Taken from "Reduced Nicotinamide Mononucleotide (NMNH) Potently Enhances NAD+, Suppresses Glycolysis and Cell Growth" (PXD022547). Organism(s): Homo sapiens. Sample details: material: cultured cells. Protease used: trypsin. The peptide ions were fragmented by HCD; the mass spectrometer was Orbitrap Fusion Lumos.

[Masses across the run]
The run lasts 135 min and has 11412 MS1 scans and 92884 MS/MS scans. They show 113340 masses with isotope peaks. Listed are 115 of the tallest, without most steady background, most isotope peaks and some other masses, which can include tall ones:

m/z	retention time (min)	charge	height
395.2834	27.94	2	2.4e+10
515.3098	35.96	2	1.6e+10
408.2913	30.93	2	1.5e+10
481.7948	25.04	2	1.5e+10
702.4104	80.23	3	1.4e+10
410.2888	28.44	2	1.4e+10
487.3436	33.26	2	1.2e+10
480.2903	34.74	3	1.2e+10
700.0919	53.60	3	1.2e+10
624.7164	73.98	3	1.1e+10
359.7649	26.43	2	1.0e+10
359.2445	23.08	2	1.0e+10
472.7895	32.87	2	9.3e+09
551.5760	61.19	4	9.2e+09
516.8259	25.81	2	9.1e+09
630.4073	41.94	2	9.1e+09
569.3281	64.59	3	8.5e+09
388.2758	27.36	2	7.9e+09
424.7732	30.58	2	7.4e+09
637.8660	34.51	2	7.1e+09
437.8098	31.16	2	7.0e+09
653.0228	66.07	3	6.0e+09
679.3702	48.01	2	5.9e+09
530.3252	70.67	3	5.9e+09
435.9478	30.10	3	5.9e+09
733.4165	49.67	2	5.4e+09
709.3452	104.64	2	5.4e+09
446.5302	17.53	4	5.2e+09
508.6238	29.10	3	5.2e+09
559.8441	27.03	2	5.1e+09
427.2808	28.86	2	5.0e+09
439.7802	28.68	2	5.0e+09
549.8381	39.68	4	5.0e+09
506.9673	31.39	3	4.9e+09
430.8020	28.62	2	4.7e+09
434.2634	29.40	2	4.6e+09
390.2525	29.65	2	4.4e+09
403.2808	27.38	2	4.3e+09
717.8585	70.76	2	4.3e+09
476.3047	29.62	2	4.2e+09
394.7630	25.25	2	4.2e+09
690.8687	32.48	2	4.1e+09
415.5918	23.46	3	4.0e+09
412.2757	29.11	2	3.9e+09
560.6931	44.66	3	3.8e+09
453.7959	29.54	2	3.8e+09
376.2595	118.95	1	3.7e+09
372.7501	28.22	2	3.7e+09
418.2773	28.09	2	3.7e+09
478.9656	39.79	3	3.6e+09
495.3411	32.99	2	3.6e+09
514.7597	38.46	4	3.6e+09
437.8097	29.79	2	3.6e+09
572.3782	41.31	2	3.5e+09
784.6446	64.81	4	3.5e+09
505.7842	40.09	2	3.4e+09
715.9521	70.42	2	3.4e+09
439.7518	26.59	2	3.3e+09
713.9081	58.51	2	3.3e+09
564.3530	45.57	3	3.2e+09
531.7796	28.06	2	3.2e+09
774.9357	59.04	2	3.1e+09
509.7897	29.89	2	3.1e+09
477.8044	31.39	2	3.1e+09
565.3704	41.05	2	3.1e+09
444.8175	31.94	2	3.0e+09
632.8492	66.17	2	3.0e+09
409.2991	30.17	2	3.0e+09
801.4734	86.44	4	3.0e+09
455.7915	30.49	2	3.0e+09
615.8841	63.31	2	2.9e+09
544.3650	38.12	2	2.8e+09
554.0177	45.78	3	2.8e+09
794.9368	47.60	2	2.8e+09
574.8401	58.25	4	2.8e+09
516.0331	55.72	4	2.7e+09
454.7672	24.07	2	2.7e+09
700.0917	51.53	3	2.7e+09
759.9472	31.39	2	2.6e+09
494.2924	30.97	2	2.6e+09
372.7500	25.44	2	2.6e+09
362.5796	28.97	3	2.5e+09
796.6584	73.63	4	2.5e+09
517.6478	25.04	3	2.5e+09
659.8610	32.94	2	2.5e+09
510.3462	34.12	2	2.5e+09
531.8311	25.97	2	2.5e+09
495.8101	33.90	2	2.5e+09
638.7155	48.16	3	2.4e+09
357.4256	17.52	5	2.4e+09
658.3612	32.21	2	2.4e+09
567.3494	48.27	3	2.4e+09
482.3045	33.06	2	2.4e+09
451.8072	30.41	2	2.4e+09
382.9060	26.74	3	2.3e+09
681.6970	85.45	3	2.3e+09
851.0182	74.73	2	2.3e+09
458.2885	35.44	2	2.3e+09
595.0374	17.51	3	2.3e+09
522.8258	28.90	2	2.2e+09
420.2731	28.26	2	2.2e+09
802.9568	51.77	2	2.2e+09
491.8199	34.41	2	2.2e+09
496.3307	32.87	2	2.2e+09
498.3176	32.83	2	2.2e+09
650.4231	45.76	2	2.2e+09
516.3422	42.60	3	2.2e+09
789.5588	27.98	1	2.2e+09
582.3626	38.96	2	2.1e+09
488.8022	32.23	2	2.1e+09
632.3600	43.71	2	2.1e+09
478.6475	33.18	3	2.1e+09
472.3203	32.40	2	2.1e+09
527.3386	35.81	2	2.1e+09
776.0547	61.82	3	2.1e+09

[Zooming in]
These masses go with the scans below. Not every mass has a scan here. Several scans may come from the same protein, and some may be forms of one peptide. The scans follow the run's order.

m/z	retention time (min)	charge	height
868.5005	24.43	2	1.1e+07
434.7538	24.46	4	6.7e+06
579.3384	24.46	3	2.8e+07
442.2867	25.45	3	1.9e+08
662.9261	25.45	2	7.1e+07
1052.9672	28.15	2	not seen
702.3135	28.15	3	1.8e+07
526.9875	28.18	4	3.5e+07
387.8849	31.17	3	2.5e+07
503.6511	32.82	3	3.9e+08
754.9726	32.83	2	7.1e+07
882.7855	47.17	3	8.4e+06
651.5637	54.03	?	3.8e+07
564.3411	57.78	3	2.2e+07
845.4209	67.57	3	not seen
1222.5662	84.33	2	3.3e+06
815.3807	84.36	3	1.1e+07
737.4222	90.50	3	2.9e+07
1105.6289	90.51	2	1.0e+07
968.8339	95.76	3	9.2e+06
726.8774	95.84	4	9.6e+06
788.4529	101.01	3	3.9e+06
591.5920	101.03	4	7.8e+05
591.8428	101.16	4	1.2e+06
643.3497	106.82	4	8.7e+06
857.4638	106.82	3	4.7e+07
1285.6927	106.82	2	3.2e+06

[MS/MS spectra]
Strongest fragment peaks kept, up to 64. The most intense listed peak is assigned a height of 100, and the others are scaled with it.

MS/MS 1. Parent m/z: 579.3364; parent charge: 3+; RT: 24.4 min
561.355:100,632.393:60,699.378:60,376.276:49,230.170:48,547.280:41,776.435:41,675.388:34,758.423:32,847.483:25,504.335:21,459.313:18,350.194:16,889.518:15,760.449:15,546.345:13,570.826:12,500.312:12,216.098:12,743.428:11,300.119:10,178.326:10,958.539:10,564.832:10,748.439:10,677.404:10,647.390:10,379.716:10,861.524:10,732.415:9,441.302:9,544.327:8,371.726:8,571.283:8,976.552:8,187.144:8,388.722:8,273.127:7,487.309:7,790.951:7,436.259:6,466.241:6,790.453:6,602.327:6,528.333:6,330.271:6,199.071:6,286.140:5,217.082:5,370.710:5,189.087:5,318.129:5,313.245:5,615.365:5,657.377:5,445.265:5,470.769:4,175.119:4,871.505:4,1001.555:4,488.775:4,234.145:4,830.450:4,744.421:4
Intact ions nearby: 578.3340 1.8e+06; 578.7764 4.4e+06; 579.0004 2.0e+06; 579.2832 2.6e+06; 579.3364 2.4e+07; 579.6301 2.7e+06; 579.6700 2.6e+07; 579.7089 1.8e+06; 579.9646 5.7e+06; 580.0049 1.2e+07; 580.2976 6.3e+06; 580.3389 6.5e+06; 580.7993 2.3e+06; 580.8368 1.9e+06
Potential peptides:
* K[TMT6plex]TSETLSQAGQK[TMT6plex] [90%]
* [TMT6plex]-KTSETLSQAGQK[TMT6plex] [10%]
Localization is not certain.
Source protein: Tumor protein D52 (TPD52, P55327)
Annotated peaks (top candidate): 376.276 (y1); 504.335 (y2); 561.355 (y3); 632.393 (y4); 760.449 (y5); 847.483 (y6); 459.313 (b2); 546.345 (b3); 675.388 (b4); 776.435 (b5); 388.722 (b5++); 889.518 (b6); 445.265 (b6++); 976.552 (b7); 488.775 (b7++); 487.309 (y2-NH3); 544.327 (y3-NH3); 615.365 (y4-NH3); 743.428 (y5-NH3); 830.450 (y6-NH3); 441.302 (b2-H2O); 528.333 (b3-H2O); 657.377 (b4-H2O); 758.423 (b5-H2O); 379.716 (b5-H2O++); 871.505 (b6-H2O); 436.259 (b6-H2O++); 958.539 (b7-H2O); 330.271 (a1); 647.390 (a4); 748.439 (a5); 861.524 (a6); 189.087 (int TS); 199.071 (int SE-H2O); 216.098 (int SQ); 217.082 (int SE); 300.119 (int TSE-H2O); 318.129 (int TSE); 230.170 (cleaved tag)

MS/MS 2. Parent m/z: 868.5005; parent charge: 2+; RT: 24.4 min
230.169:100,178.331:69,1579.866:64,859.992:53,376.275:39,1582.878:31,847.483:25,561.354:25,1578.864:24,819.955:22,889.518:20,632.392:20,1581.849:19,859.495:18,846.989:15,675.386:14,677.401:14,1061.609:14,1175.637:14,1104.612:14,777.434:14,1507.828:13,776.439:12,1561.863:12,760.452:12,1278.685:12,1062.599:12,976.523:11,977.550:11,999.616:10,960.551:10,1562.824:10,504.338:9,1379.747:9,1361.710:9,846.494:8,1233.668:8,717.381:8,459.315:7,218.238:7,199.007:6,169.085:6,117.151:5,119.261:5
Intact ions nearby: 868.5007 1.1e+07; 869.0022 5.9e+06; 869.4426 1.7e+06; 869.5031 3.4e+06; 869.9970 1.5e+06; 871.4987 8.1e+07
Same neutral mass as scan 1, at another charge and at about the same time. Shared peaks include scan 1's b5, b6, y1, y2, y3, y4, y5 and y6.
Potential peptides:
* K[TMT6plex]TSETLSQAGQK[TMT6plex] [90%]
* [TMT6plex]-KTSETLSQAGQK[TMT6plex] [10%]
Localization is not certain.
Source protein: Tumor protein D52 (TPD52, P55327)
Annotated peaks (top candidate): 376.275 (y1); 504.338 (y2); 561.354 (y3); 632.392 (y4); 760.452 (y5); 847.483 (y6); 960.551 (y7); 1061.609 (y8); 459.315 (b2); 675.386 (b4); 776.439 (b5); 889.518 (b6); 1104.612 (b8); 1175.637 (b9); 1361.710 (y11-NH3); 859.495 (precursor-H2O++); 859.992 (precursor-NH3++); 230.169 (cleaved tag)

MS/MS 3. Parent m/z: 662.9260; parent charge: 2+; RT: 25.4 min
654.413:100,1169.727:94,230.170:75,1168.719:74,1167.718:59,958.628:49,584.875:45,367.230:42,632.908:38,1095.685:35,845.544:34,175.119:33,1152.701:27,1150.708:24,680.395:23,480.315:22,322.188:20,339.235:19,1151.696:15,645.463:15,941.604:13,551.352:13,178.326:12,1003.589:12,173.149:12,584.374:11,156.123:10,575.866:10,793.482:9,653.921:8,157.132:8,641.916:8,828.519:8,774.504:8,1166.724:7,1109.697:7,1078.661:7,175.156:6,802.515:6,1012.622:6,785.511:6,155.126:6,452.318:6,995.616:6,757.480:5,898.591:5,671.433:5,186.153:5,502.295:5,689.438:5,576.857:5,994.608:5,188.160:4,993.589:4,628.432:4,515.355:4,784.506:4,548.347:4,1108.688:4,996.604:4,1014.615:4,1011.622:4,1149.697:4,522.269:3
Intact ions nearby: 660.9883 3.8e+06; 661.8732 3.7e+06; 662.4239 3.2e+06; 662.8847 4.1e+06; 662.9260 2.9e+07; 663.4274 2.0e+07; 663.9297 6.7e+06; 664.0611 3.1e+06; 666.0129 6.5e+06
Potential peptides:
* [TMT6plex]-HLAEIK[TMT6plex]R [99%]
Source protein: Tumor protein D52 (TPD52, P55327)
Annotated peaks: 175.119 (y1); 645.463 (y3); 774.504 (y4); 845.544 (y5); 958.628 (y6); 367.230 (b1); 480.315 (b2); 551.352 (b3); 680.395 (b4); 793.482 (b5); 515.355 (y2-NH3); 628.432 (y3-NH3); 757.480 (y4-NH3); 828.519 (y5-NH3); 941.604 (y6-NH3); 339.235 (a1); 452.318 (a2); 653.921 (precursor-H2O++); 654.413 (precursor-NH3++); 671.433 (int AEIK[TMT6plex]); 230.170 (cleaved tag)

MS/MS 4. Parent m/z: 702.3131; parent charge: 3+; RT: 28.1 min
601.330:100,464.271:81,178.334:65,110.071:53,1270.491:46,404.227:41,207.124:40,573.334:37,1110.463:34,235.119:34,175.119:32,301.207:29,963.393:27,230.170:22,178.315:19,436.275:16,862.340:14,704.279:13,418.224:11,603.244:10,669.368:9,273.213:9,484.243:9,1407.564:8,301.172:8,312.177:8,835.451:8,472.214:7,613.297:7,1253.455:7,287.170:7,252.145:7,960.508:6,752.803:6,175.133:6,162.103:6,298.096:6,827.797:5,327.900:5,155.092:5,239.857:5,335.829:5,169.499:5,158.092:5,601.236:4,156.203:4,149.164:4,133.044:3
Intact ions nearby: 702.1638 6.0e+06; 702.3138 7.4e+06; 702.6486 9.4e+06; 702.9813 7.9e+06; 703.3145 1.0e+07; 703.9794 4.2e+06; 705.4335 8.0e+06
Potential peptides:
* [TMT6plex]-AYHPHC[Carbamidomethyl]FTC[Carbamidomethyl]VMC[Carbamidomethyl]HR [99%]
Source protein: Lipoma-preferred partner (LPP, Q93052)
Annotated peaks: 175.119 (y1); 312.177 (y2); 603.244 (y4); 862.340 (y6); 963.393 (y7); 1110.463 (y8); 1270.491 (y9); 1407.564 (y10); 704.279 (y10++); 752.803 (y11++); 301.207 (b1); 464.271 (b2); 601.330 (b3); 301.172 (b3++); 418.224 (b5++); 158.092 (y1-NH3); 1253.455 (y9-NH3); 613.297 (b8-H2O++); 273.213 (a1); 436.275 (a2); 573.334 (a3); 207.124 (int HP-CO); 235.119 (int HP); 298.096 (int HC[Carbamidomethyl]); 110.071 (Imm-H); 133.044 (Imm-C(cam)); 230.170 (cleaved tag)

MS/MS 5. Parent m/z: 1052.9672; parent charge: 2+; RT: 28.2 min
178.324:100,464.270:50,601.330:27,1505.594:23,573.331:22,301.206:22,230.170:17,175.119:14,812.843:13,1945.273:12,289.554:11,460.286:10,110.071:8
The same neutral mass as scan 4, at another charge and at about the same time. Recurring here: scan 4's b1, b2, b3 and y1.
Potential peptides:
* [TMT6plex]-AYHPHC[Carbamidomethyl]FTC[Carbamidomethyl]VMC[Carbamidomethyl]HR [90%]
Source protein: Lipoma-preferred partner (LPP, Q93052)
Annotated peaks: 175.119 (y1); 301.206 (b1); 464.270 (b2); 601.330 (b3); 573.331 (a3); 110.071 (Imm-H); 230.170 (cleaved tag)

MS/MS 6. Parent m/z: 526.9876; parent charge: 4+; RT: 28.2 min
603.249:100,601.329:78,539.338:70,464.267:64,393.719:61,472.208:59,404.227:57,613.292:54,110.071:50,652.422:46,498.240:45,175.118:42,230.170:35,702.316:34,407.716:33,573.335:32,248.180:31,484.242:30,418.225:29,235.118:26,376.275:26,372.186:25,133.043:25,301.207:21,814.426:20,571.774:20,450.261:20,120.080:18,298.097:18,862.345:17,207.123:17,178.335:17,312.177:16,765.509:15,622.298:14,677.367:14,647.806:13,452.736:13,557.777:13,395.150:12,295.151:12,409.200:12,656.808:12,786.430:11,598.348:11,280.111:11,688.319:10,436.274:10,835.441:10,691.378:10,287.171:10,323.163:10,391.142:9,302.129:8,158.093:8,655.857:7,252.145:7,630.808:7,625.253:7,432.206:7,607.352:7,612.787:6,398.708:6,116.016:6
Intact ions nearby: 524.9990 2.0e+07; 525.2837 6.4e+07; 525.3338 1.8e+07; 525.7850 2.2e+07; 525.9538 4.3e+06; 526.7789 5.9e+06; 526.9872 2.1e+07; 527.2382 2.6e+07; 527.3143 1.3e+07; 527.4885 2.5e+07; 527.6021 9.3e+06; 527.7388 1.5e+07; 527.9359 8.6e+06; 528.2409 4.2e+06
Same neutral mass as scan 5, at another charge and at about the same time. Shared peaks include scan 5's b1, b2, b3 and y1.
Potential peptides:
* [TMT6plex]-AYHPHC[Carbamidomethyl]FTC[Carbamidomethyl]VMC[Carbamidomethyl]HR [99%]
Source protein: Lipoma-preferred partner (LPP, Q93052)
Annotated peaks: 175.118 (y1); 312.177 (y2); 472.208 (y3); 603.249 (y4); 302.129 (y4++); 702.316 (y5); 862.345 (y6); 301.207 (b1); 464.267 (b2); 601.329 (b3); 835.441 (b5); 418.225 (b5++); 498.240 (b6++); 571.774 (b7++); 622.298 (b8++); 158.093 (y1-NH3); 295.151 (y2-NH3); 613.292 (b8-H2O++); 436.274 (a2); 573.335 (a3); 207.123 (int HP-CO); 235.118 (int HP); 298.097 (int HC[Carbamidomethyl]); 395.150 (int PHC[Carbamidomethyl]); 110.071 (Imm-H); 120.080 (Imm-F); 133.043 (Imm-C(cam)); 230.170 (cleaved tag)
Probably co-isolated: [TMT6plex]-STTTGHLIYK[TMT6plex]/3 at m/z 526.98, with 376.275 (y1); 539.338 (y2); 652.422 (y3); 677.367 (b5); 765.509 (y4); 814.426 (b6)

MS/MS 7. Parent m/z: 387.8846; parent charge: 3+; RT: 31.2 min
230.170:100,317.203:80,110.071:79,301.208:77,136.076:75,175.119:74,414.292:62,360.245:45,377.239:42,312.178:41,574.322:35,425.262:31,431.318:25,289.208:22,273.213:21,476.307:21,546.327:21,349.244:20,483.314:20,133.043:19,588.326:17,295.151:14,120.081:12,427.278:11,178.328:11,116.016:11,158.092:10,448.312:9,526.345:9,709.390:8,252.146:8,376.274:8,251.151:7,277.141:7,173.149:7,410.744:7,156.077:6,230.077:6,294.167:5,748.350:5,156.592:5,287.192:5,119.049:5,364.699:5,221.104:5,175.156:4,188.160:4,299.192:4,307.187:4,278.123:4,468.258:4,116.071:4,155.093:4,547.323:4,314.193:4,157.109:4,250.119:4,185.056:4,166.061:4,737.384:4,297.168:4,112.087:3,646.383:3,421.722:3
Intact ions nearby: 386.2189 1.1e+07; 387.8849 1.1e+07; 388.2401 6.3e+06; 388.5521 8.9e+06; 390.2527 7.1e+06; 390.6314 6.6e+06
Potential peptides:
* [TMT6plex]-ALC[Carbamidomethyl]YIHR [99%]
Source protein: General transcription factor IIH subunit 3 (GTF2H3, Q13889)
Annotated peaks: 175.119 (y1); 312.178 (y2); 156.592 (y2++); 425.262 (y3); 588.326 (y4); 748.350 (y5); 301.208 (b1); 414.292 (b2); 574.322 (b3); 737.384 (b4); 157.109 (y1-H2O); 158.092 (y1-NH3); 294.167 (y2-H2O); 295.151 (y2-NH3); 273.213 (a1); 546.327 (a3); 709.390 (a4); 251.151 (int IH); 110.071 (Imm-H); 112.087 (Imm-R-NH3); 133.043 (Imm-C(cam)); 136.076 (Imm-Y); 230.170 (cleaved tag)

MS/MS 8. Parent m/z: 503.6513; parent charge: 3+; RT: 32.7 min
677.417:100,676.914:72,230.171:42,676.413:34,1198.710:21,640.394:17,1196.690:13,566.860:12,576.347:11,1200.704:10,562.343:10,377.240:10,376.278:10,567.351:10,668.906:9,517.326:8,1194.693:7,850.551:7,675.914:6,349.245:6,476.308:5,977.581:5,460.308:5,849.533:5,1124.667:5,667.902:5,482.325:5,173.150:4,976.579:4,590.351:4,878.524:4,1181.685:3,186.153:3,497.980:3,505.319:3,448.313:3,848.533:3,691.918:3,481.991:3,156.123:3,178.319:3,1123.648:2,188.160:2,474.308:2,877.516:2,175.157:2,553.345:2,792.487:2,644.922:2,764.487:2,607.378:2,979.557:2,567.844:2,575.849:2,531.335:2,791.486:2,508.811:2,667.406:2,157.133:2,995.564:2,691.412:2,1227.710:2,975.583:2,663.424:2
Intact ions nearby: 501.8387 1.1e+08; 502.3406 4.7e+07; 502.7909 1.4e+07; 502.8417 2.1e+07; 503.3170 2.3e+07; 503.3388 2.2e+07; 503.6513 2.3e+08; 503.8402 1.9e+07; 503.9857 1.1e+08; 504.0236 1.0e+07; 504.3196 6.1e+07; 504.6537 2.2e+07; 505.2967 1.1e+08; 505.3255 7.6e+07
Potential peptides:
* [TMT6plex]-FVNK[TMT6plex]GEK[TMT6plex] [99%]
Source protein: H/ACA ribonucleoprotein complex subunit 2 (NHP2, Q9NX24)
Annotated peaks: 376.278 (y1); 505.319 (y2); 562.343 (y3); 460.308 (y4++); 517.326 (y5++); 566.860 (y6++); 377.240 (b1); 476.308 (b2); 590.351 (b3); 474.308 (b4++); 567.351 (b6++); 508.811 (y5-NH3++); 349.245 (a1); 448.313 (a2); 497.980 (precursor-NH3+++); 230.171 (cleaved tag)

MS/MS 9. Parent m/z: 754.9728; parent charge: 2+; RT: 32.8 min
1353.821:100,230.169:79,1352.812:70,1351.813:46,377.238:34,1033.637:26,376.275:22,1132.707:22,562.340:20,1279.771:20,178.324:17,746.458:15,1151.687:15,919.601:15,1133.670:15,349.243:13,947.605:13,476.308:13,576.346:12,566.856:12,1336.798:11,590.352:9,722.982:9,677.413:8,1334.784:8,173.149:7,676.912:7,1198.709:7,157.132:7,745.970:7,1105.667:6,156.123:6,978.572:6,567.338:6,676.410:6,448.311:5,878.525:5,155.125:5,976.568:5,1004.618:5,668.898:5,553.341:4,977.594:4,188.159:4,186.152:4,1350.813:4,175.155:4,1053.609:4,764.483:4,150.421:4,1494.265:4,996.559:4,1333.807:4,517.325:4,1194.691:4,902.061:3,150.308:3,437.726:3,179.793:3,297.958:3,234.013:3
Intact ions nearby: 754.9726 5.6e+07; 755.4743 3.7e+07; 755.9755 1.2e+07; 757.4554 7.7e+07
The same neutral mass as scan 8, at another charge and at about the same time. The peaks in common include that scan's b1, b2, b3, b6++, y1, y3, y5++ and y6++.
Potential peptides:
* [TMT6plex]-FVNK[TMT6plex]GEK[TMT6plex] [99%]
Source protein: H/ACA ribonucleoprotein complex subunit 2 (NHP2, Q9NX24)
Annotated peaks: 376.275 (y1); 562.340 (y3); 919.601 (y4); 1033.637 (y5); 517.325 (y5++); 1132.707 (y6); 566.856 (y6++); 377.238 (b1); 476.308 (b2); 590.352 (b3); 947.605 (b4); 1133.670 (b6); 567.338 (b6++); 349.243 (a1); 448.311 (a2); 1105.667 (a6); 745.970 (precursor-H2O++); 746.458 (precursor-NH3++); 230.169 (cleaved tag)

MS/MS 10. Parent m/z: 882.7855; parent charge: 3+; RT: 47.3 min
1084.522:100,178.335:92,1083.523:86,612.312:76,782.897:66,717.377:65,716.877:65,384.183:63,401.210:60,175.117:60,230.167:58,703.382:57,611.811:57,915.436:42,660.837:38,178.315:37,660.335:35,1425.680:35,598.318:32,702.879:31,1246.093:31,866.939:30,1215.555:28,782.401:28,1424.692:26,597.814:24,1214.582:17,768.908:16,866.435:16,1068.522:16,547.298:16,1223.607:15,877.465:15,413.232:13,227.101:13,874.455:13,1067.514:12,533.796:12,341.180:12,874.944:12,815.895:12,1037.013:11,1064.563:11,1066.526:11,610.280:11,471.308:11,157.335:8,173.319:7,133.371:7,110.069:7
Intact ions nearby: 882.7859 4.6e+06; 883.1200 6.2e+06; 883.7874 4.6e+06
Potential peptides:
* [TMT6plex]-C[Carbamidomethyl]SVC[Carbamidomethyl]K[TMT6plex]EPIMPAPGQEETVR [90%]
Source protein: Lipoma-preferred partner (LPP, Q93052)
Annotated peaks: 175.117 (y1); 915.436 (y8); 1083.523 (y10); 1214.582 (y11); 1424.692 (y13); 547.298 (b5++); 611.811 (b6++); 660.335 (b7++); 716.877 (b8++); 782.401 (b9++); 866.435 (b11++); 230.167 (cleaved tag); 612.312 (b6++ iso1); 660.837 (b7++ iso1); 717.377 (b8++ iso1); 866.939 (b11++ iso1); 1084.522 (y10 iso1)

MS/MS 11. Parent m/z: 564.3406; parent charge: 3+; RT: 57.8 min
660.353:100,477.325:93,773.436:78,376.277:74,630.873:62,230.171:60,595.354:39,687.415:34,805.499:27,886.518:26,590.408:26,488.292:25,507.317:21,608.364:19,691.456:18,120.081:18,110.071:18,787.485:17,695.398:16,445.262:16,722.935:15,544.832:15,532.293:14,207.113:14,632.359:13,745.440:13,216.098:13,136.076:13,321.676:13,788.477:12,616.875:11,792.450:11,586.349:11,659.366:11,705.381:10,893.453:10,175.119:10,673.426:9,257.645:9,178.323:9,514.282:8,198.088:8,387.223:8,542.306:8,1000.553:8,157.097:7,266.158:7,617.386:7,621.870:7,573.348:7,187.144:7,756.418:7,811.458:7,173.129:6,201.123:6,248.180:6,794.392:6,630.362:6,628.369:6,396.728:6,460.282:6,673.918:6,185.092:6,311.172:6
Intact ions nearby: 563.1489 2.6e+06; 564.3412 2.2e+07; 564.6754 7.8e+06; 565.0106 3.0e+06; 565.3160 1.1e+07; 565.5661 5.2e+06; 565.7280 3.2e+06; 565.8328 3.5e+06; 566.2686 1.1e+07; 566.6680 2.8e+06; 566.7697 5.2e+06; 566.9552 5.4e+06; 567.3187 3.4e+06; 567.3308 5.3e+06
Potential peptides:
* [TMT6plex]-SQSQLLNTLTK[TMT6plex] [99%]
Source protein: U3 small nucleolar RNA-associated protein 25 homolog (UTP25, Q68CQ4)
Annotated peaks: 376.277 (y1); 477.325 (y2); 590.408 (y3); 691.456 (y4); 805.499 (y5); 445.262 (b2); 532.293 (b3); 660.353 (b4); 773.436 (b5); 886.518 (b6); 787.485 (y5-H2O); 788.477 (y5-NH3); 514.282 (b3-H2O); 632.359 (a4); 745.440 (a5); 198.088 (int QS-H2O); 216.098 (int QS); 230.171 (cleaved tag)

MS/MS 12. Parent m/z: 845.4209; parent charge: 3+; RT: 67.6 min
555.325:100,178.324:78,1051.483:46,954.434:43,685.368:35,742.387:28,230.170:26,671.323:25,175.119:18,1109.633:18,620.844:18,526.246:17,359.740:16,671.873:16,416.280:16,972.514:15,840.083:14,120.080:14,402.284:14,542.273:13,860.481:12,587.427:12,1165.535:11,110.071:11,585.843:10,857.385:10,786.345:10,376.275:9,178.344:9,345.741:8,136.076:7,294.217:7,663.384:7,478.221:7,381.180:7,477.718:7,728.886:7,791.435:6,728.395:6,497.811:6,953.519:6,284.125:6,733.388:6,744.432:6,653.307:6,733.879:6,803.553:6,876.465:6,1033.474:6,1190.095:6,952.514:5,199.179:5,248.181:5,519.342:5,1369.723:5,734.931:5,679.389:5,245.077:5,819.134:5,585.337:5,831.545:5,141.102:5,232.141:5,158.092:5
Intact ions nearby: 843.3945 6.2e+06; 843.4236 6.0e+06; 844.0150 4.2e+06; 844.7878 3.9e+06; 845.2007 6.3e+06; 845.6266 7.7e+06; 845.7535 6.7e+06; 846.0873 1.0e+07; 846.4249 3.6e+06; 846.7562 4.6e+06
Potential peptides:
* [TMT6plex]-K[TMT6plex]MLYDMENPPADEYFGR [99%]
Source protein: Lipoma-preferred partner (LPP, Q93052)
Annotated peaks: 175.119 (y1); 232.141 (y2); 542.273 (y4); 671.323 (y5); 786.345 (y6); 857.385 (y7); 954.434 (y8); 477.718 (y8++); 1051.483 (y9); 526.246 (y9++); 1165.535 (y10); 587.427 (b1); 294.217 (b1++); 359.740 (b2++); 831.545 (b3); 416.280 (b3++); 497.811 (b4++); 1109.633 (b5); 555.325 (b5++); 620.844 (b6++); 1369.723 (b7); 685.368 (b7++); 742.387 (b8++); 158.092 (y1-NH3); 653.307 (y5-H2O); 1033.474 (y9-H2O); 733.388 (b8-H2O++); 733.879 (b8-NH3++); 803.553 (a3); 245.077 (int DE); 284.125 (int PAD); 381.180 (int PPAD); 120.080 (Imm-F); 136.076 (Imm-Y); 230.170 (cleaved tag); 478.221 (y8++ iso1)

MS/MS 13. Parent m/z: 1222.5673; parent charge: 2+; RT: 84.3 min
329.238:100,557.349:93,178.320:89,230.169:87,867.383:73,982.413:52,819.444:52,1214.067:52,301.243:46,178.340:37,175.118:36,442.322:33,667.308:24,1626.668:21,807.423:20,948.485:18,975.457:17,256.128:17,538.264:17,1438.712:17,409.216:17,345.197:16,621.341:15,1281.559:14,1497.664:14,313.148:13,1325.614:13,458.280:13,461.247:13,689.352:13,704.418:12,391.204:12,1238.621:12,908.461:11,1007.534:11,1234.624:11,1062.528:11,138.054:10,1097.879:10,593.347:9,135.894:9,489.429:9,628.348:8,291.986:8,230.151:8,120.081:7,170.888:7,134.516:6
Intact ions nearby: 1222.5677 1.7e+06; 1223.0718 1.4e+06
Potential peptides:
* [TMT6plex]-VIDFDENTALDDAEEESFR [99%]
Source protein: Reticulocalbin-2 (RCN2, Q14257)
Annotated peaks: 175.118 (y1); 409.216 (y3); 538.264 (y4); 667.308 (y5); 867.383 (y7); 982.413 (y8); 1281.559 (y11); 329.238 (b1); 442.322 (b2); 557.349 (b3); 704.418 (b4); 819.444 (b5); 948.485 (b6); 1062.528 (b7); 1234.624 (b9); 391.204 (y3-H2O); 301.243 (a1); 120.081 (Imm-F); 230.169 (cleaved tag)

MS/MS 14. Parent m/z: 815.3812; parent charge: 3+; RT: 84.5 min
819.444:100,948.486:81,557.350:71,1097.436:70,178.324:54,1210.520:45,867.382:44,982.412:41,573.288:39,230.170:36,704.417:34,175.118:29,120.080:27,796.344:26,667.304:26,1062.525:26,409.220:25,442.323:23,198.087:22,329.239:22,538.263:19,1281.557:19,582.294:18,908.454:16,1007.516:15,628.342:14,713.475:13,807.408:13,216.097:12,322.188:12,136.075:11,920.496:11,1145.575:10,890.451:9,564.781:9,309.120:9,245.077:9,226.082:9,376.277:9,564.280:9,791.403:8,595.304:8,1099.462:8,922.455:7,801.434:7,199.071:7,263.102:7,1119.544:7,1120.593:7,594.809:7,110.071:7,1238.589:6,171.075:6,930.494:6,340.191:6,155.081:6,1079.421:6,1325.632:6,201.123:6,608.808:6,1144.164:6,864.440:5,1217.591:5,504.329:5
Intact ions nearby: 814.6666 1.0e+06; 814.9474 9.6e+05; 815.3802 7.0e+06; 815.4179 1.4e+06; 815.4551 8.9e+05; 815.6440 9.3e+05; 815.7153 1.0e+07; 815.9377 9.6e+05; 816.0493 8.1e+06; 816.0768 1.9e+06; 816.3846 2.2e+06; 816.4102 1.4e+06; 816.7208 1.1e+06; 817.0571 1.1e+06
Same neutral mass as scan 13, at another charge and at about the same time. Recurring here: scan 13's b7, y1, y3, y4, y5, y7, y8 and y11.
Potential peptides:
* [TMT6plex]-VIDFDENTALDDAEEESFR [99%]
Source protein: Reticulocalbin-2 (RCN2, Q14257)
Annotated peaks: 175.118 (y1); 322.188 (y2); 409.220 (y3); 538.263 (y4); 667.304 (y5); 796.344 (y6); 867.382 (y7); 982.412 (y8); 1097.436 (y9); 1210.520 (y10); 1281.557 (y11); 329.239 (b1); 442.323 (b2); 557.350 (b3); 704.417 (b4); 819.444 (b5); 948.486 (b6); 1062.525 (b7); 1079.421 (y9-H2O); 801.434 (b5-H2O); 1145.575 (b8-H2O); 1217.591 (b9-NH3); 920.496 (a6); 198.087 (int NT-H2O); 216.097 (int NT); 245.077 (int DE); 263.102 (int DF); 120.080 (Imm-F); 230.170 (cleaved tag)

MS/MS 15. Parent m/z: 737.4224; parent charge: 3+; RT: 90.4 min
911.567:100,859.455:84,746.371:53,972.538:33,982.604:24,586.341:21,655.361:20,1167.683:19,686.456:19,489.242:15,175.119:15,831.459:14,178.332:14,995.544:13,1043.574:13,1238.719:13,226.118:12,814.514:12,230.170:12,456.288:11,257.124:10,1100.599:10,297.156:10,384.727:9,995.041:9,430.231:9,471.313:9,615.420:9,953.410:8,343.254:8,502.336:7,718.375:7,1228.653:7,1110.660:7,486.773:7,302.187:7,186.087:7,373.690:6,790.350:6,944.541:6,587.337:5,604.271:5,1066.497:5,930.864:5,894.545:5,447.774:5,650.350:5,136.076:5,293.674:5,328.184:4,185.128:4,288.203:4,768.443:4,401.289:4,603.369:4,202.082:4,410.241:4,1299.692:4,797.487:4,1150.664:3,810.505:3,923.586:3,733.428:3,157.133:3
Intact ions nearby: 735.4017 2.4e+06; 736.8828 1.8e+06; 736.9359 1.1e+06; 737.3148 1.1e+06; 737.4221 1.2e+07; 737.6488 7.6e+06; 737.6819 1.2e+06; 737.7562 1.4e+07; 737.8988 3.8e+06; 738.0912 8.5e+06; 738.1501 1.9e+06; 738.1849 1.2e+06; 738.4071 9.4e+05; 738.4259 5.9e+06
Potential peptides:
* [TMT6plex]-IQDC[Carbamidomethyl]LLAGQAPQALTLLR [99%]
Source protein: Protein timeless homolog (TIMELESS, Q9UNS1)
Annotated peaks: 175.119 (y1); 288.203 (y2); 401.289 (y3); 502.336 (y4); 615.420 (y5); 686.456 (y6); 814.514 (y7); 911.567 (y8); 456.288 (y8++); 982.604 (y9); 1110.660 (y10); 1167.683 (y11); 1238.719 (y12); 343.254 (b1); 471.313 (b2); 586.341 (b3); 746.371 (b4); 859.455 (b5); 972.538 (b6); 1043.574 (b7); 1100.599 (b8); 1228.653 (b9); 1299.692 (b10); 797.487 (y7-NH3); 894.545 (y8-NH3); 447.774 (y8-NH3++); 1150.664 (y11-NH3); 718.375 (a4); 831.459 (a5); 944.541 (a6); 157.133 (int LA-CO); 185.128 (int LA); 186.087 (int GQ); 226.118 (int PQ); 257.124 (int AGQ); 297.156 (int QAP); 410.241 (int PQAL); 230.170 (cleaved tag)

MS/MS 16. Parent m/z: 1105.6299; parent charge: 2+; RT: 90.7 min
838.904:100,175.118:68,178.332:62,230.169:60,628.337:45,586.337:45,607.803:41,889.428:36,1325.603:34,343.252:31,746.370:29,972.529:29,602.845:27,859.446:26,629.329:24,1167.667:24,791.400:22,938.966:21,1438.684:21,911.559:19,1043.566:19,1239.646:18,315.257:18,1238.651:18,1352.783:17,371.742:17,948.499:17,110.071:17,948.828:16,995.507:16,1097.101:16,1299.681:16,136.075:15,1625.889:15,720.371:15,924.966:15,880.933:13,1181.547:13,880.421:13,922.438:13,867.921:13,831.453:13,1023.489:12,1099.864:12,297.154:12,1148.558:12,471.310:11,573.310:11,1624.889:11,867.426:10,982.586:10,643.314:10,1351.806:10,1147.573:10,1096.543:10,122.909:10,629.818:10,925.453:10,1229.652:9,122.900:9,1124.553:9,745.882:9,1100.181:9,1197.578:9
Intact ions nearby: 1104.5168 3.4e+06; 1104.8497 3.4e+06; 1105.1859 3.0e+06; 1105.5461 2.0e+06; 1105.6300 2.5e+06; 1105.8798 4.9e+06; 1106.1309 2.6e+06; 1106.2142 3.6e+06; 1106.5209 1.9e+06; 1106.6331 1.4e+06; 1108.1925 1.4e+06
Same neutral mass as scan 15, in a different charge state and at about the same time. Recurring here: scan 15's b5, b6, b7, b10, y1, y8, y9 and y11.
Potential peptides:
* [TMT6plex]-IQDC[Carbamidomethyl]LLAGQAPQALTLLR [99%]
Source protein: Protein timeless homolog (TIMELESS, Q9UNS1)
Annotated peaks: 175.118 (y1); 911.559 (y8); 982.586 (y9); 1167.667 (y11); 1351.806 (y13); 1624.889 (y15); 343.252 (b1); 471.310 (b2); 586.337 (b3); 746.370 (b4); 859.446 (b5); 972.529 (b6); 1043.566 (b7); 1299.681 (b10); 315.257 (a1); 831.453 (a5); 1097.101 (precursor-NH3++); 297.154 (int QAP); 230.169 (cleaved tag); 1625.889 (y15 iso1)

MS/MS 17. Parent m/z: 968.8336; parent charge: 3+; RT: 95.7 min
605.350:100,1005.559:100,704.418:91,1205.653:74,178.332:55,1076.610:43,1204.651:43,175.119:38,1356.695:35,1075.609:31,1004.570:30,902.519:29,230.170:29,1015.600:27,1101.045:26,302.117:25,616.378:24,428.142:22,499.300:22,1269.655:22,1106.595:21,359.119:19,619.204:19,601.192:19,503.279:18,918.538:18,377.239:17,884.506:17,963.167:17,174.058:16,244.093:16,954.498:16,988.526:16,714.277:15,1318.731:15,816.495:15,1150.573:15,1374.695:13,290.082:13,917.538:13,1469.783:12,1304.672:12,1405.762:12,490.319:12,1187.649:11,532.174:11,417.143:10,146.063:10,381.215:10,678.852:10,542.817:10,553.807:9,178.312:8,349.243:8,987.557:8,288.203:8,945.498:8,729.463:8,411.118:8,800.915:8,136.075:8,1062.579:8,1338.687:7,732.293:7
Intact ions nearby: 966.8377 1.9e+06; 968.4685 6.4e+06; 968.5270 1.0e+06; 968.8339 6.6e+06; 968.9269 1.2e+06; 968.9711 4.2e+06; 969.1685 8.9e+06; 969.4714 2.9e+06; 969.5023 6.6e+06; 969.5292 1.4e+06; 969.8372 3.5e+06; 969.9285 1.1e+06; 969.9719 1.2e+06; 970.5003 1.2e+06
Potential peptides:
* [TMT6plex]-FIDVPTLC[Carbamidomethyl]EMLSYTPSSSK[TMT6plex]DR [99%]
Source protein: Mannose-6-phosphate isomerase (MPI, P34949)
Annotated peaks: 175.119 (y1); 1005.559 (y7); 503.279 (y7++); 1106.595 (y8); 553.807 (y8++); 1269.655 (y9); 1356.695 (y10); 678.852 (y10++); 1469.783 (y11); 800.915 (y12++); 1101.045 (y17++); 1150.573 (y18++); 377.239 (b1); 490.319 (b2); 605.350 (b3); 704.418 (b4); 902.519 (b6); 1015.600 (b7); 1304.672 (b9); 987.557 (y7-H2O); 988.526 (y7-NH3); 1338.687 (y10-H2O); 884.506 (b6-H2O); 349.243 (a1); 963.167 (precursor-NH3+++); 290.082 (int C[Carbamidomethyl]E); 136.075 (Imm-Y); 230.170 (cleaved tag)

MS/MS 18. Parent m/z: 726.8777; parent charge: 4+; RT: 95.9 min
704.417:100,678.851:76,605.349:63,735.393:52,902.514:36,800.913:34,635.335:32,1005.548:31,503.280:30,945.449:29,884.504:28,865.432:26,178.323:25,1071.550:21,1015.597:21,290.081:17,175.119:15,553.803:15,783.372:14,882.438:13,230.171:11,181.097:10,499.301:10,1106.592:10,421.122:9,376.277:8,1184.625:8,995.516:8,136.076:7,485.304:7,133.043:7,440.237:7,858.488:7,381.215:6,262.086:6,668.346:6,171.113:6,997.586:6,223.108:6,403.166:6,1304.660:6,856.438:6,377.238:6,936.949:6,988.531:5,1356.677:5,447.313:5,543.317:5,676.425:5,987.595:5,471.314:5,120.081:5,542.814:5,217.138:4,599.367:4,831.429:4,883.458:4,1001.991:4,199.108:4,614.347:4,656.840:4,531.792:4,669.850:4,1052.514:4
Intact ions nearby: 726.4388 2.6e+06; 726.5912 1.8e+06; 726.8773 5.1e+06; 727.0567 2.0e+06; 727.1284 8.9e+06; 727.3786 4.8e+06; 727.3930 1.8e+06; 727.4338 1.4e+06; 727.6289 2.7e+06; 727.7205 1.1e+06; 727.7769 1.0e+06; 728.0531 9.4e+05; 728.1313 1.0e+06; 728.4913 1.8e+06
The same neutral mass as scan 17, at another charge and at about the same time. The peaks in common include scan 17's b7, y1, y7, y7++, y8, y8++, y10++ and y12++.
Potential peptides:
* [TMT6plex]-FIDVPTLC[Carbamidomethyl]EMLSYTPSSSK[TMT6plex]DR [99%]
Source protein: Mannose-6-phosphate isomerase (MPI, P34949)
Annotated peaks: 175.119 (y1); 1005.548 (y7); 503.280 (y7++); 1106.592 (y8); 553.803 (y8++); 635.335 (y9++); 678.851 (y10++); 735.393 (y11++); 800.913 (y12++); 865.432 (y13++); 945.449 (y14++); 1001.991 (y15++); 1052.514 (y16++); 377.238 (b1); 605.349 (b3); 704.417 (b4); 902.514 (b6); 1015.597 (b7); 988.531 (y7-NH3); 669.850 (y10-H2O++); 884.504 (b6-H2O); 997.586 (b7-H2O); 676.425 (a4); 171.113 (int PT-CO); 181.097 (int PT-H2O); 199.108 (int PT); 262.086 (int C[Carbamidomethyl]E-CO); 290.081 (int C[Carbamidomethyl]E); 403.166 (int LC[Carbamidomethyl]E); 421.122 (int C[Carbamidomethyl]EM); 120.081 (Imm-F); 133.043 (Imm-C(cam)); 136.076 (Imm-Y); 230.171 (cleaved tag)

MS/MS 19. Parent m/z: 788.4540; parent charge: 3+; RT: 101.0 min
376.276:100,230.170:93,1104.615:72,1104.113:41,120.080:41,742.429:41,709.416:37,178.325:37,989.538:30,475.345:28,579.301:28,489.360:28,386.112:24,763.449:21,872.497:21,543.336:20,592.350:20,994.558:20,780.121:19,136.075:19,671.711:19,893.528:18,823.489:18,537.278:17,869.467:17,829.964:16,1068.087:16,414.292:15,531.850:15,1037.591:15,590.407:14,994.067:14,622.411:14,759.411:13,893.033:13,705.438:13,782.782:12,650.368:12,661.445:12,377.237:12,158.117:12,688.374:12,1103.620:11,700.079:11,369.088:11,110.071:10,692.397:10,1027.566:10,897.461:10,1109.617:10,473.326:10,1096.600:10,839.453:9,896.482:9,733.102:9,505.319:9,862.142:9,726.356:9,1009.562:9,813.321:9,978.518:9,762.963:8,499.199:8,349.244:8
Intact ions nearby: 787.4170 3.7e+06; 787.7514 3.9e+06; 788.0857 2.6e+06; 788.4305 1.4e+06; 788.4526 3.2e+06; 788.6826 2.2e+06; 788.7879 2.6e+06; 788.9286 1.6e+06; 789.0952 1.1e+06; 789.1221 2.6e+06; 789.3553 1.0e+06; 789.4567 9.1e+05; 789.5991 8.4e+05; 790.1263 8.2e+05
Potential peptides:
* [TMT6plex]-FSDFLGLYEK[TMT6plex]LSEK[TMT6plex] [99%]
Source protein: Sorting nexin-1 (SNX1, Q13596)
Annotated peaks: 376.276 (y1); 505.319 (y2); 592.350 (y3); 705.438 (y4); 531.850 (y5++); 762.963 (y9++); 893.033 (y11++); 994.067 (y13++); 377.237 (b1); 579.301 (b3); 726.356 (b4); 839.453 (b5); 896.482 (b6); 1009.562 (b7); 829.964 (b10++); 994.558 (b13++); 349.244 (a1); 782.782 (precursor-NH3+++); 650.368 (int YEK[TMT6plex]); 120.080 (Imm-F); 136.075 (Imm-Y); 230.170 (cleaved tag); 893.528 (y11++ iso1)

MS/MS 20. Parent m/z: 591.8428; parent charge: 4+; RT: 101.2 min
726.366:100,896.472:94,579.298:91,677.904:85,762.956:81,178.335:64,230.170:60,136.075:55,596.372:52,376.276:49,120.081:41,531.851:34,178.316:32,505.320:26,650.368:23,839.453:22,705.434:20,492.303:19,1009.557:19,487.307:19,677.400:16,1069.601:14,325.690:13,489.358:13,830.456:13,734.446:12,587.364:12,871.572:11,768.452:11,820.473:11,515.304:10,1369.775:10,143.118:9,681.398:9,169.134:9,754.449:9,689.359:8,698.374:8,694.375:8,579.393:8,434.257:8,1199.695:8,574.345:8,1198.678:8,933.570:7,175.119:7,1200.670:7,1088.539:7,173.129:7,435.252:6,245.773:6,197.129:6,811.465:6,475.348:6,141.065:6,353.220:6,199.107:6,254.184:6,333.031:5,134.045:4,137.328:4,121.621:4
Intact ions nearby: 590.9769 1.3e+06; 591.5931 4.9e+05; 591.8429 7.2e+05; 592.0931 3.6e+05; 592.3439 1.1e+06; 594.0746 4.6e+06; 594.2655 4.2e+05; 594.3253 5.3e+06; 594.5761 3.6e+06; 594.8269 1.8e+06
Potential peptides:
* [TMT6plex]-FSDFLGLYEK[TMT6plex]LSEK[TMT6plex] picked at isotope +1 [99%]
Source protein: Sorting nexin-1 (SNX1, Q13596)
Annotated peaks: 376.276 (y1); 505.320 (y2); 705.434 (y4); 353.220 (y4++); 531.851 (y5++); 596.372 (y6++); 677.904 (y7++); 734.446 (y8++); 762.956 (y9++); 579.298 (b3); 726.366 (b4); 839.453 (b5); 896.472 (b6); 1009.557 (b7); 487.307 (y2-H2O); 574.345 (y3-H2O); 587.364 (y6-H2O++); 754.449 (y9-NH3++); 698.374 (a4); 650.368 (int YEK[TMT6plex]); 120.081 (Imm-F); 136.075 (Imm-Y); 230.170 (cleaved tag)

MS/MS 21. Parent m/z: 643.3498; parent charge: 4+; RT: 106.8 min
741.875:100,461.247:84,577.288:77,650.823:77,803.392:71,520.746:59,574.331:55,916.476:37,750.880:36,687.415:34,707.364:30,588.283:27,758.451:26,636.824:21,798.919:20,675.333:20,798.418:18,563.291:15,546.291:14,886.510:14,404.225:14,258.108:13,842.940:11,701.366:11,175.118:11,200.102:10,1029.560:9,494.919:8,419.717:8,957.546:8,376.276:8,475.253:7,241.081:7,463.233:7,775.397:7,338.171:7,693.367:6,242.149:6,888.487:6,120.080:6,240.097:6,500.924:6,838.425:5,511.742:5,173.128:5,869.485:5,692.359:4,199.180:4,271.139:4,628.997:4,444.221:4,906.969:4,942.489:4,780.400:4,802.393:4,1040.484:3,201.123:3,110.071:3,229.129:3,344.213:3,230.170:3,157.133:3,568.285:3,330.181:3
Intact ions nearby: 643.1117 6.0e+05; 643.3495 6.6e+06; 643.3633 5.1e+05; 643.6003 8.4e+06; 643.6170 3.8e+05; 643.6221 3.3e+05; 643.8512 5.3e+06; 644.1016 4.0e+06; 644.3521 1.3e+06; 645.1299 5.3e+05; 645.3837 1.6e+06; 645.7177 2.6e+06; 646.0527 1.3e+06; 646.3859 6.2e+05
Potential peptides:
* [TMT6plex]-DGADIHSDLFISIAQALLGGTAR [99%]
Source protein: DnaJ homolog subfamily A member 3, mitochondrial (DNAJA3, Q96EY1)
Annotated peaks: 175.118 (y1); 404.225 (y4); 461.247 (y5); 574.331 (y6); 687.415 (y7); 344.213 (y7++); 758.451 (y8); 886.510 (y9); 957.546 (y10); 588.283 (b4); 701.366 (b5); 838.425 (b6); 419.717 (b6++); 463.233 (b7++); 1040.484 (b8); 520.746 (b8++); 577.288 (b9++); 650.823 (b10++); 707.364 (b11++); 750.880 (b12++); 842.940 (b14++); 906.969 (b15++); 942.489 (b16++); 229.129 (y2-NH3); 330.181 (y3-NH3); 444.221 (y5-NH3); 869.485 (y9-NH3); 511.742 (b8-H2O++); 568.285 (b9-H2O++); 741.875 (b12-H2O++); 798.418 (b13-H2O++); 173.128 (int IS-CO); 200.102 (int AQ); 201.123 (int IS); 271.139 (int AQA); 110.071 (Imm-H); 120.080 (Imm-F); 230.170 (cleaved tag); 798.919 (b13-H2O++ iso1)

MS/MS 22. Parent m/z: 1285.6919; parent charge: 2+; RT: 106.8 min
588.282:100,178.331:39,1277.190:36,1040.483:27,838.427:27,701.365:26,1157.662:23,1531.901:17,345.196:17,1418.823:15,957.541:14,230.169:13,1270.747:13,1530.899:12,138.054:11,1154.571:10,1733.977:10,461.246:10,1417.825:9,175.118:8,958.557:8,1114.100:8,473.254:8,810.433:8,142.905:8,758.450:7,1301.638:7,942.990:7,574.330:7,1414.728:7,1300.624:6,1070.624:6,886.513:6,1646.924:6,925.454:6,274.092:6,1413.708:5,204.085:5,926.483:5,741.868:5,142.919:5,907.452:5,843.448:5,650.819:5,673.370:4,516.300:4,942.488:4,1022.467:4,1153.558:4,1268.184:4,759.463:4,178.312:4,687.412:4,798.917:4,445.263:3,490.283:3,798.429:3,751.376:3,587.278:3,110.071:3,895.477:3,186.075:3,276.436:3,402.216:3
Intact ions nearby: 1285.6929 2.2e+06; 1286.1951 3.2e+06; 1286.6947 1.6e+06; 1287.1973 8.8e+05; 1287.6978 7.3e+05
The same neutral mass as scan 21, at another charge and at about the same time. The peaks in common include that scan's b16++, y1, y5, y6, y7, y8, y9 and y10.
Potential peptides:
* [TMT6plex]-DGADIHSDLFISIAQALLGGTAR [99%]
Source protein: DnaJ homolog subfamily A member 3, mitochondrial (DNAJA3, Q96EY1)
Annotated peaks: 175.118 (y1); 461.246 (y5); 574.330 (y6); 687.412 (y7); 758.450 (y8); 886.513 (y9); 957.541 (y10); 1070.624 (y11); 1157.662 (y12); 1270.747 (y13); 1417.825 (y14); 1530.899 (y15); 345.196 (b1); 402.216 (b2); 473.254 (b3); 588.282 (b4); 701.365 (b5); 838.427 (b6); 925.454 (b7); 1040.483 (b8); 1153.558 (b9); 1300.624 (b10); 1413.708 (b11); 942.488 (b16++); 907.452 (b7-H2O); 1022.467 (b8-H2O); 741.868 (b12-H2O++); 445.263 (a3); 673.370 (a5); 810.433 (a6); 1277.190 (precursor-NH3++); 110.071 (Imm-H); 230.169 (cleaved tag); 942.990 (b16++ iso1); 1301.638 (b10 iso1); 1418.823 (y14 iso1); 1531.901 (y15 iso1)

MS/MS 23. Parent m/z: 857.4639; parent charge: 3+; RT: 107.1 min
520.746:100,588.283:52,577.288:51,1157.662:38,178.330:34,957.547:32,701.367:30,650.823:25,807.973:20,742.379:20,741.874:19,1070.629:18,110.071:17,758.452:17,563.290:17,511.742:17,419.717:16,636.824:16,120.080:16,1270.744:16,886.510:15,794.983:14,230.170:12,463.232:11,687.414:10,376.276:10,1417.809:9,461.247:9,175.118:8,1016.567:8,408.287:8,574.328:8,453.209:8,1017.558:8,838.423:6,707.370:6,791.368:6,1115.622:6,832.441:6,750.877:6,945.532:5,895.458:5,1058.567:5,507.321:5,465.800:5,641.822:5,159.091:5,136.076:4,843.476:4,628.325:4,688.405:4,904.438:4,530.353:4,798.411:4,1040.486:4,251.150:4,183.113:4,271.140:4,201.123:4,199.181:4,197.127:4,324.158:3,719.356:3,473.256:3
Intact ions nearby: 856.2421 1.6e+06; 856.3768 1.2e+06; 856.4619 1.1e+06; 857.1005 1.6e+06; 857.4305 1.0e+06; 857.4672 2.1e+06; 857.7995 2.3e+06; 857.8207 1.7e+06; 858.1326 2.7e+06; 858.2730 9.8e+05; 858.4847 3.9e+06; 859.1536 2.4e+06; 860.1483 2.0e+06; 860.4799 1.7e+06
Same neutral mass as scan 21, at another charge and at about the same time. The peaks in common include that scan's b12++, y1, y5, y6, y7, y8, y9 and y10.
Potential peptides:
* [TMT6plex]-DGADIHSDLFISIAQALLGGTAR [99%]
Source protein: DnaJ homolog subfamily A member 3, mitochondrial (DNAJA3, Q96EY1)
Annotated peaks: 175.118 (y1); 461.247 (y5); 574.328 (y6); 687.414 (y7); 758.452 (y8); 886.510 (y9); 957.547 (y10); 1070.629 (y11); 1157.662 (y12); 1270.744 (y13); 1417.809 (y14); 473.256 (b3); 588.283 (b4); 701.367 (b5); 838.423 (b6); 419.717 (b6++); 463.232 (b7++); 1040.486 (b8); 520.746 (b8++); 577.288 (b9++); 650.823 (b10++); 707.370 (b11++); 750.877 (b12++); 511.742 (b8-H2O++); 641.822 (b10-H2O++); 741.874 (b12-H2O++); 798.411 (b13-H2O++); 183.113 (int IS-H2O); 201.123 (int IS); 251.150 (int IH); 271.140 (int AQA); 453.209 (int DIHS); 110.071 (Imm-H); 120.080 (Imm-F); 230.170 (cleaved tag); 742.379 (b12-H2O++ iso1)

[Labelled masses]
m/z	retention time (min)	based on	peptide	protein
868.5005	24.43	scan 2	K[TMT6plex]TSETLSQAGQK[TMT6plex] (site uncertain)	TPD52
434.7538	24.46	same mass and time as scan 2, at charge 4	K[TMT6plex]TSETLSQAGQK[TMT6plex] (site uncertain)	TPD52
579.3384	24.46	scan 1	K[TMT6plex]TSETLSQAGQK[TMT6plex] (site uncertain)	TPD52
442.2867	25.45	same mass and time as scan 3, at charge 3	[TMT6plex]-HLAEIK[TMT6plex]R	TPD52
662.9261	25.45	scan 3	[TMT6plex]-HLAEIK[TMT6plex]R	TPD52
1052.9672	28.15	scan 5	[TMT6plex]-AYHPHC[Carbamidomethyl]FTC[Carbamidomethyl]VMC[Carbamidomethyl]HR	LPP
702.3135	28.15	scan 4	[TMT6plex]-AYHPHC[Carbamidomethyl]FTC[Carbamidomethyl]VMC[Carbamidomethyl]HR	LPP
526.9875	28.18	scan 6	[TMT6plex]-AYHPHC[Carbamidomethyl]FTC[Carbamidomethyl]VMC[Carbamidomethyl]HR	LPP
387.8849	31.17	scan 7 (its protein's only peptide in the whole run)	[TMT6plex]-ALC[Carbamidomethyl]YIHR	GTF2H3 (rests on one peptide)
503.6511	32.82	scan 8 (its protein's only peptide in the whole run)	[TMT6plex]-FVNK[TMT6plex]GEK[TMT6plex]	NHP2 (rests on one peptide)
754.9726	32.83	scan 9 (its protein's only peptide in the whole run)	[TMT6plex]-FVNK[TMT6plex]GEK[TMT6plex]	NHP2 (rests on one peptide)
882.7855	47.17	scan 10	[TMT6plex]-C[Carbamidomethyl]SVC[Carbamidomethyl]K[TMT6plex]EPIMPAPGQEETVR	LPP
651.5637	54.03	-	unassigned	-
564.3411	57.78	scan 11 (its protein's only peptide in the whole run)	[TMT6plex]-SQSQLLNTLTK[TMT6plex]	UTP25 (rests on one peptide)
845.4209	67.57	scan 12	[TMT6plex]-K[TMT6plex]MLYDMENPPADEYFGR	LPP
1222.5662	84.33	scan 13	[TMT6plex]-VIDFDENTALDDAEEESFR	RCN2
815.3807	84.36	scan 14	[TMT6plex]-VIDFDENTALDDAEEESFR	RCN2
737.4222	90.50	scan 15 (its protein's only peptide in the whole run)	[TMT6plex]-IQDC[Carbamidomethyl]LLAGQAPQALTLLR	TIMELESS (rests on one peptide)
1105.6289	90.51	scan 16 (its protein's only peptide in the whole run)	[TMT6plex]-IQDC[Carbamidomethyl]LLAGQAPQALTLLR	TIMELESS (rests on one peptide)
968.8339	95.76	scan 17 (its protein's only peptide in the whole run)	[TMT6plex]-FIDVPTLC[Carbamidomethyl]EMLSYTPSSSK[TMT6plex]DR	MPI (rests on one peptide)
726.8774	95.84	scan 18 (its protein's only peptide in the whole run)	[TMT6plex]-FIDVPTLC[Carbamidomethyl]EMLSYTPSSSK[TMT6plex]DR	MPI (rests on one peptide)
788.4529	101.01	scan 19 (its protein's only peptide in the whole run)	[TMT6plex]-FSDFLGLYEK[TMT6plex]LSEK[TMT6plex]	SNX1 (rests on one peptide)
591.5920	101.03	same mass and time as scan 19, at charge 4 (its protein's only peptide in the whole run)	[TMT6plex]-FSDFLGLYEK[TMT6plex]LSEK[TMT6plex]	SNX1 (rests on one peptide)
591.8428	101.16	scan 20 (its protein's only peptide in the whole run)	[TMT6plex]-FSDFLGLYEK[TMT6plex]LSEK[TMT6plex] picked at isotope +1	SNX1 (rests on one peptide)
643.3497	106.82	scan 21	[TMT6plex]-DGADIHSDLFISIAQALLGGTAR	DNAJA3
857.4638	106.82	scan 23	[TMT6plex]-DGADIHSDLFISIAQALLGGTAR	DNAJA3
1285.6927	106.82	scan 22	[TMT6plex]-DGADIHSDLFISIAQALLGGTAR	DNAJA3

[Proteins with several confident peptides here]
- Scans 1, 2 and 3: 2 peptides of Tumor protein D52 (TPD52, P55327). These scans cover residues 103-109 and 138-149 of its 224 residues.
- Scans 4, 5, 6, 10 and 12: 3 peptides of Lipoma-preferred partner (LPP, Q93052). These scans cover residues 399-415, 494-507 and 536-554 of its 612 residues.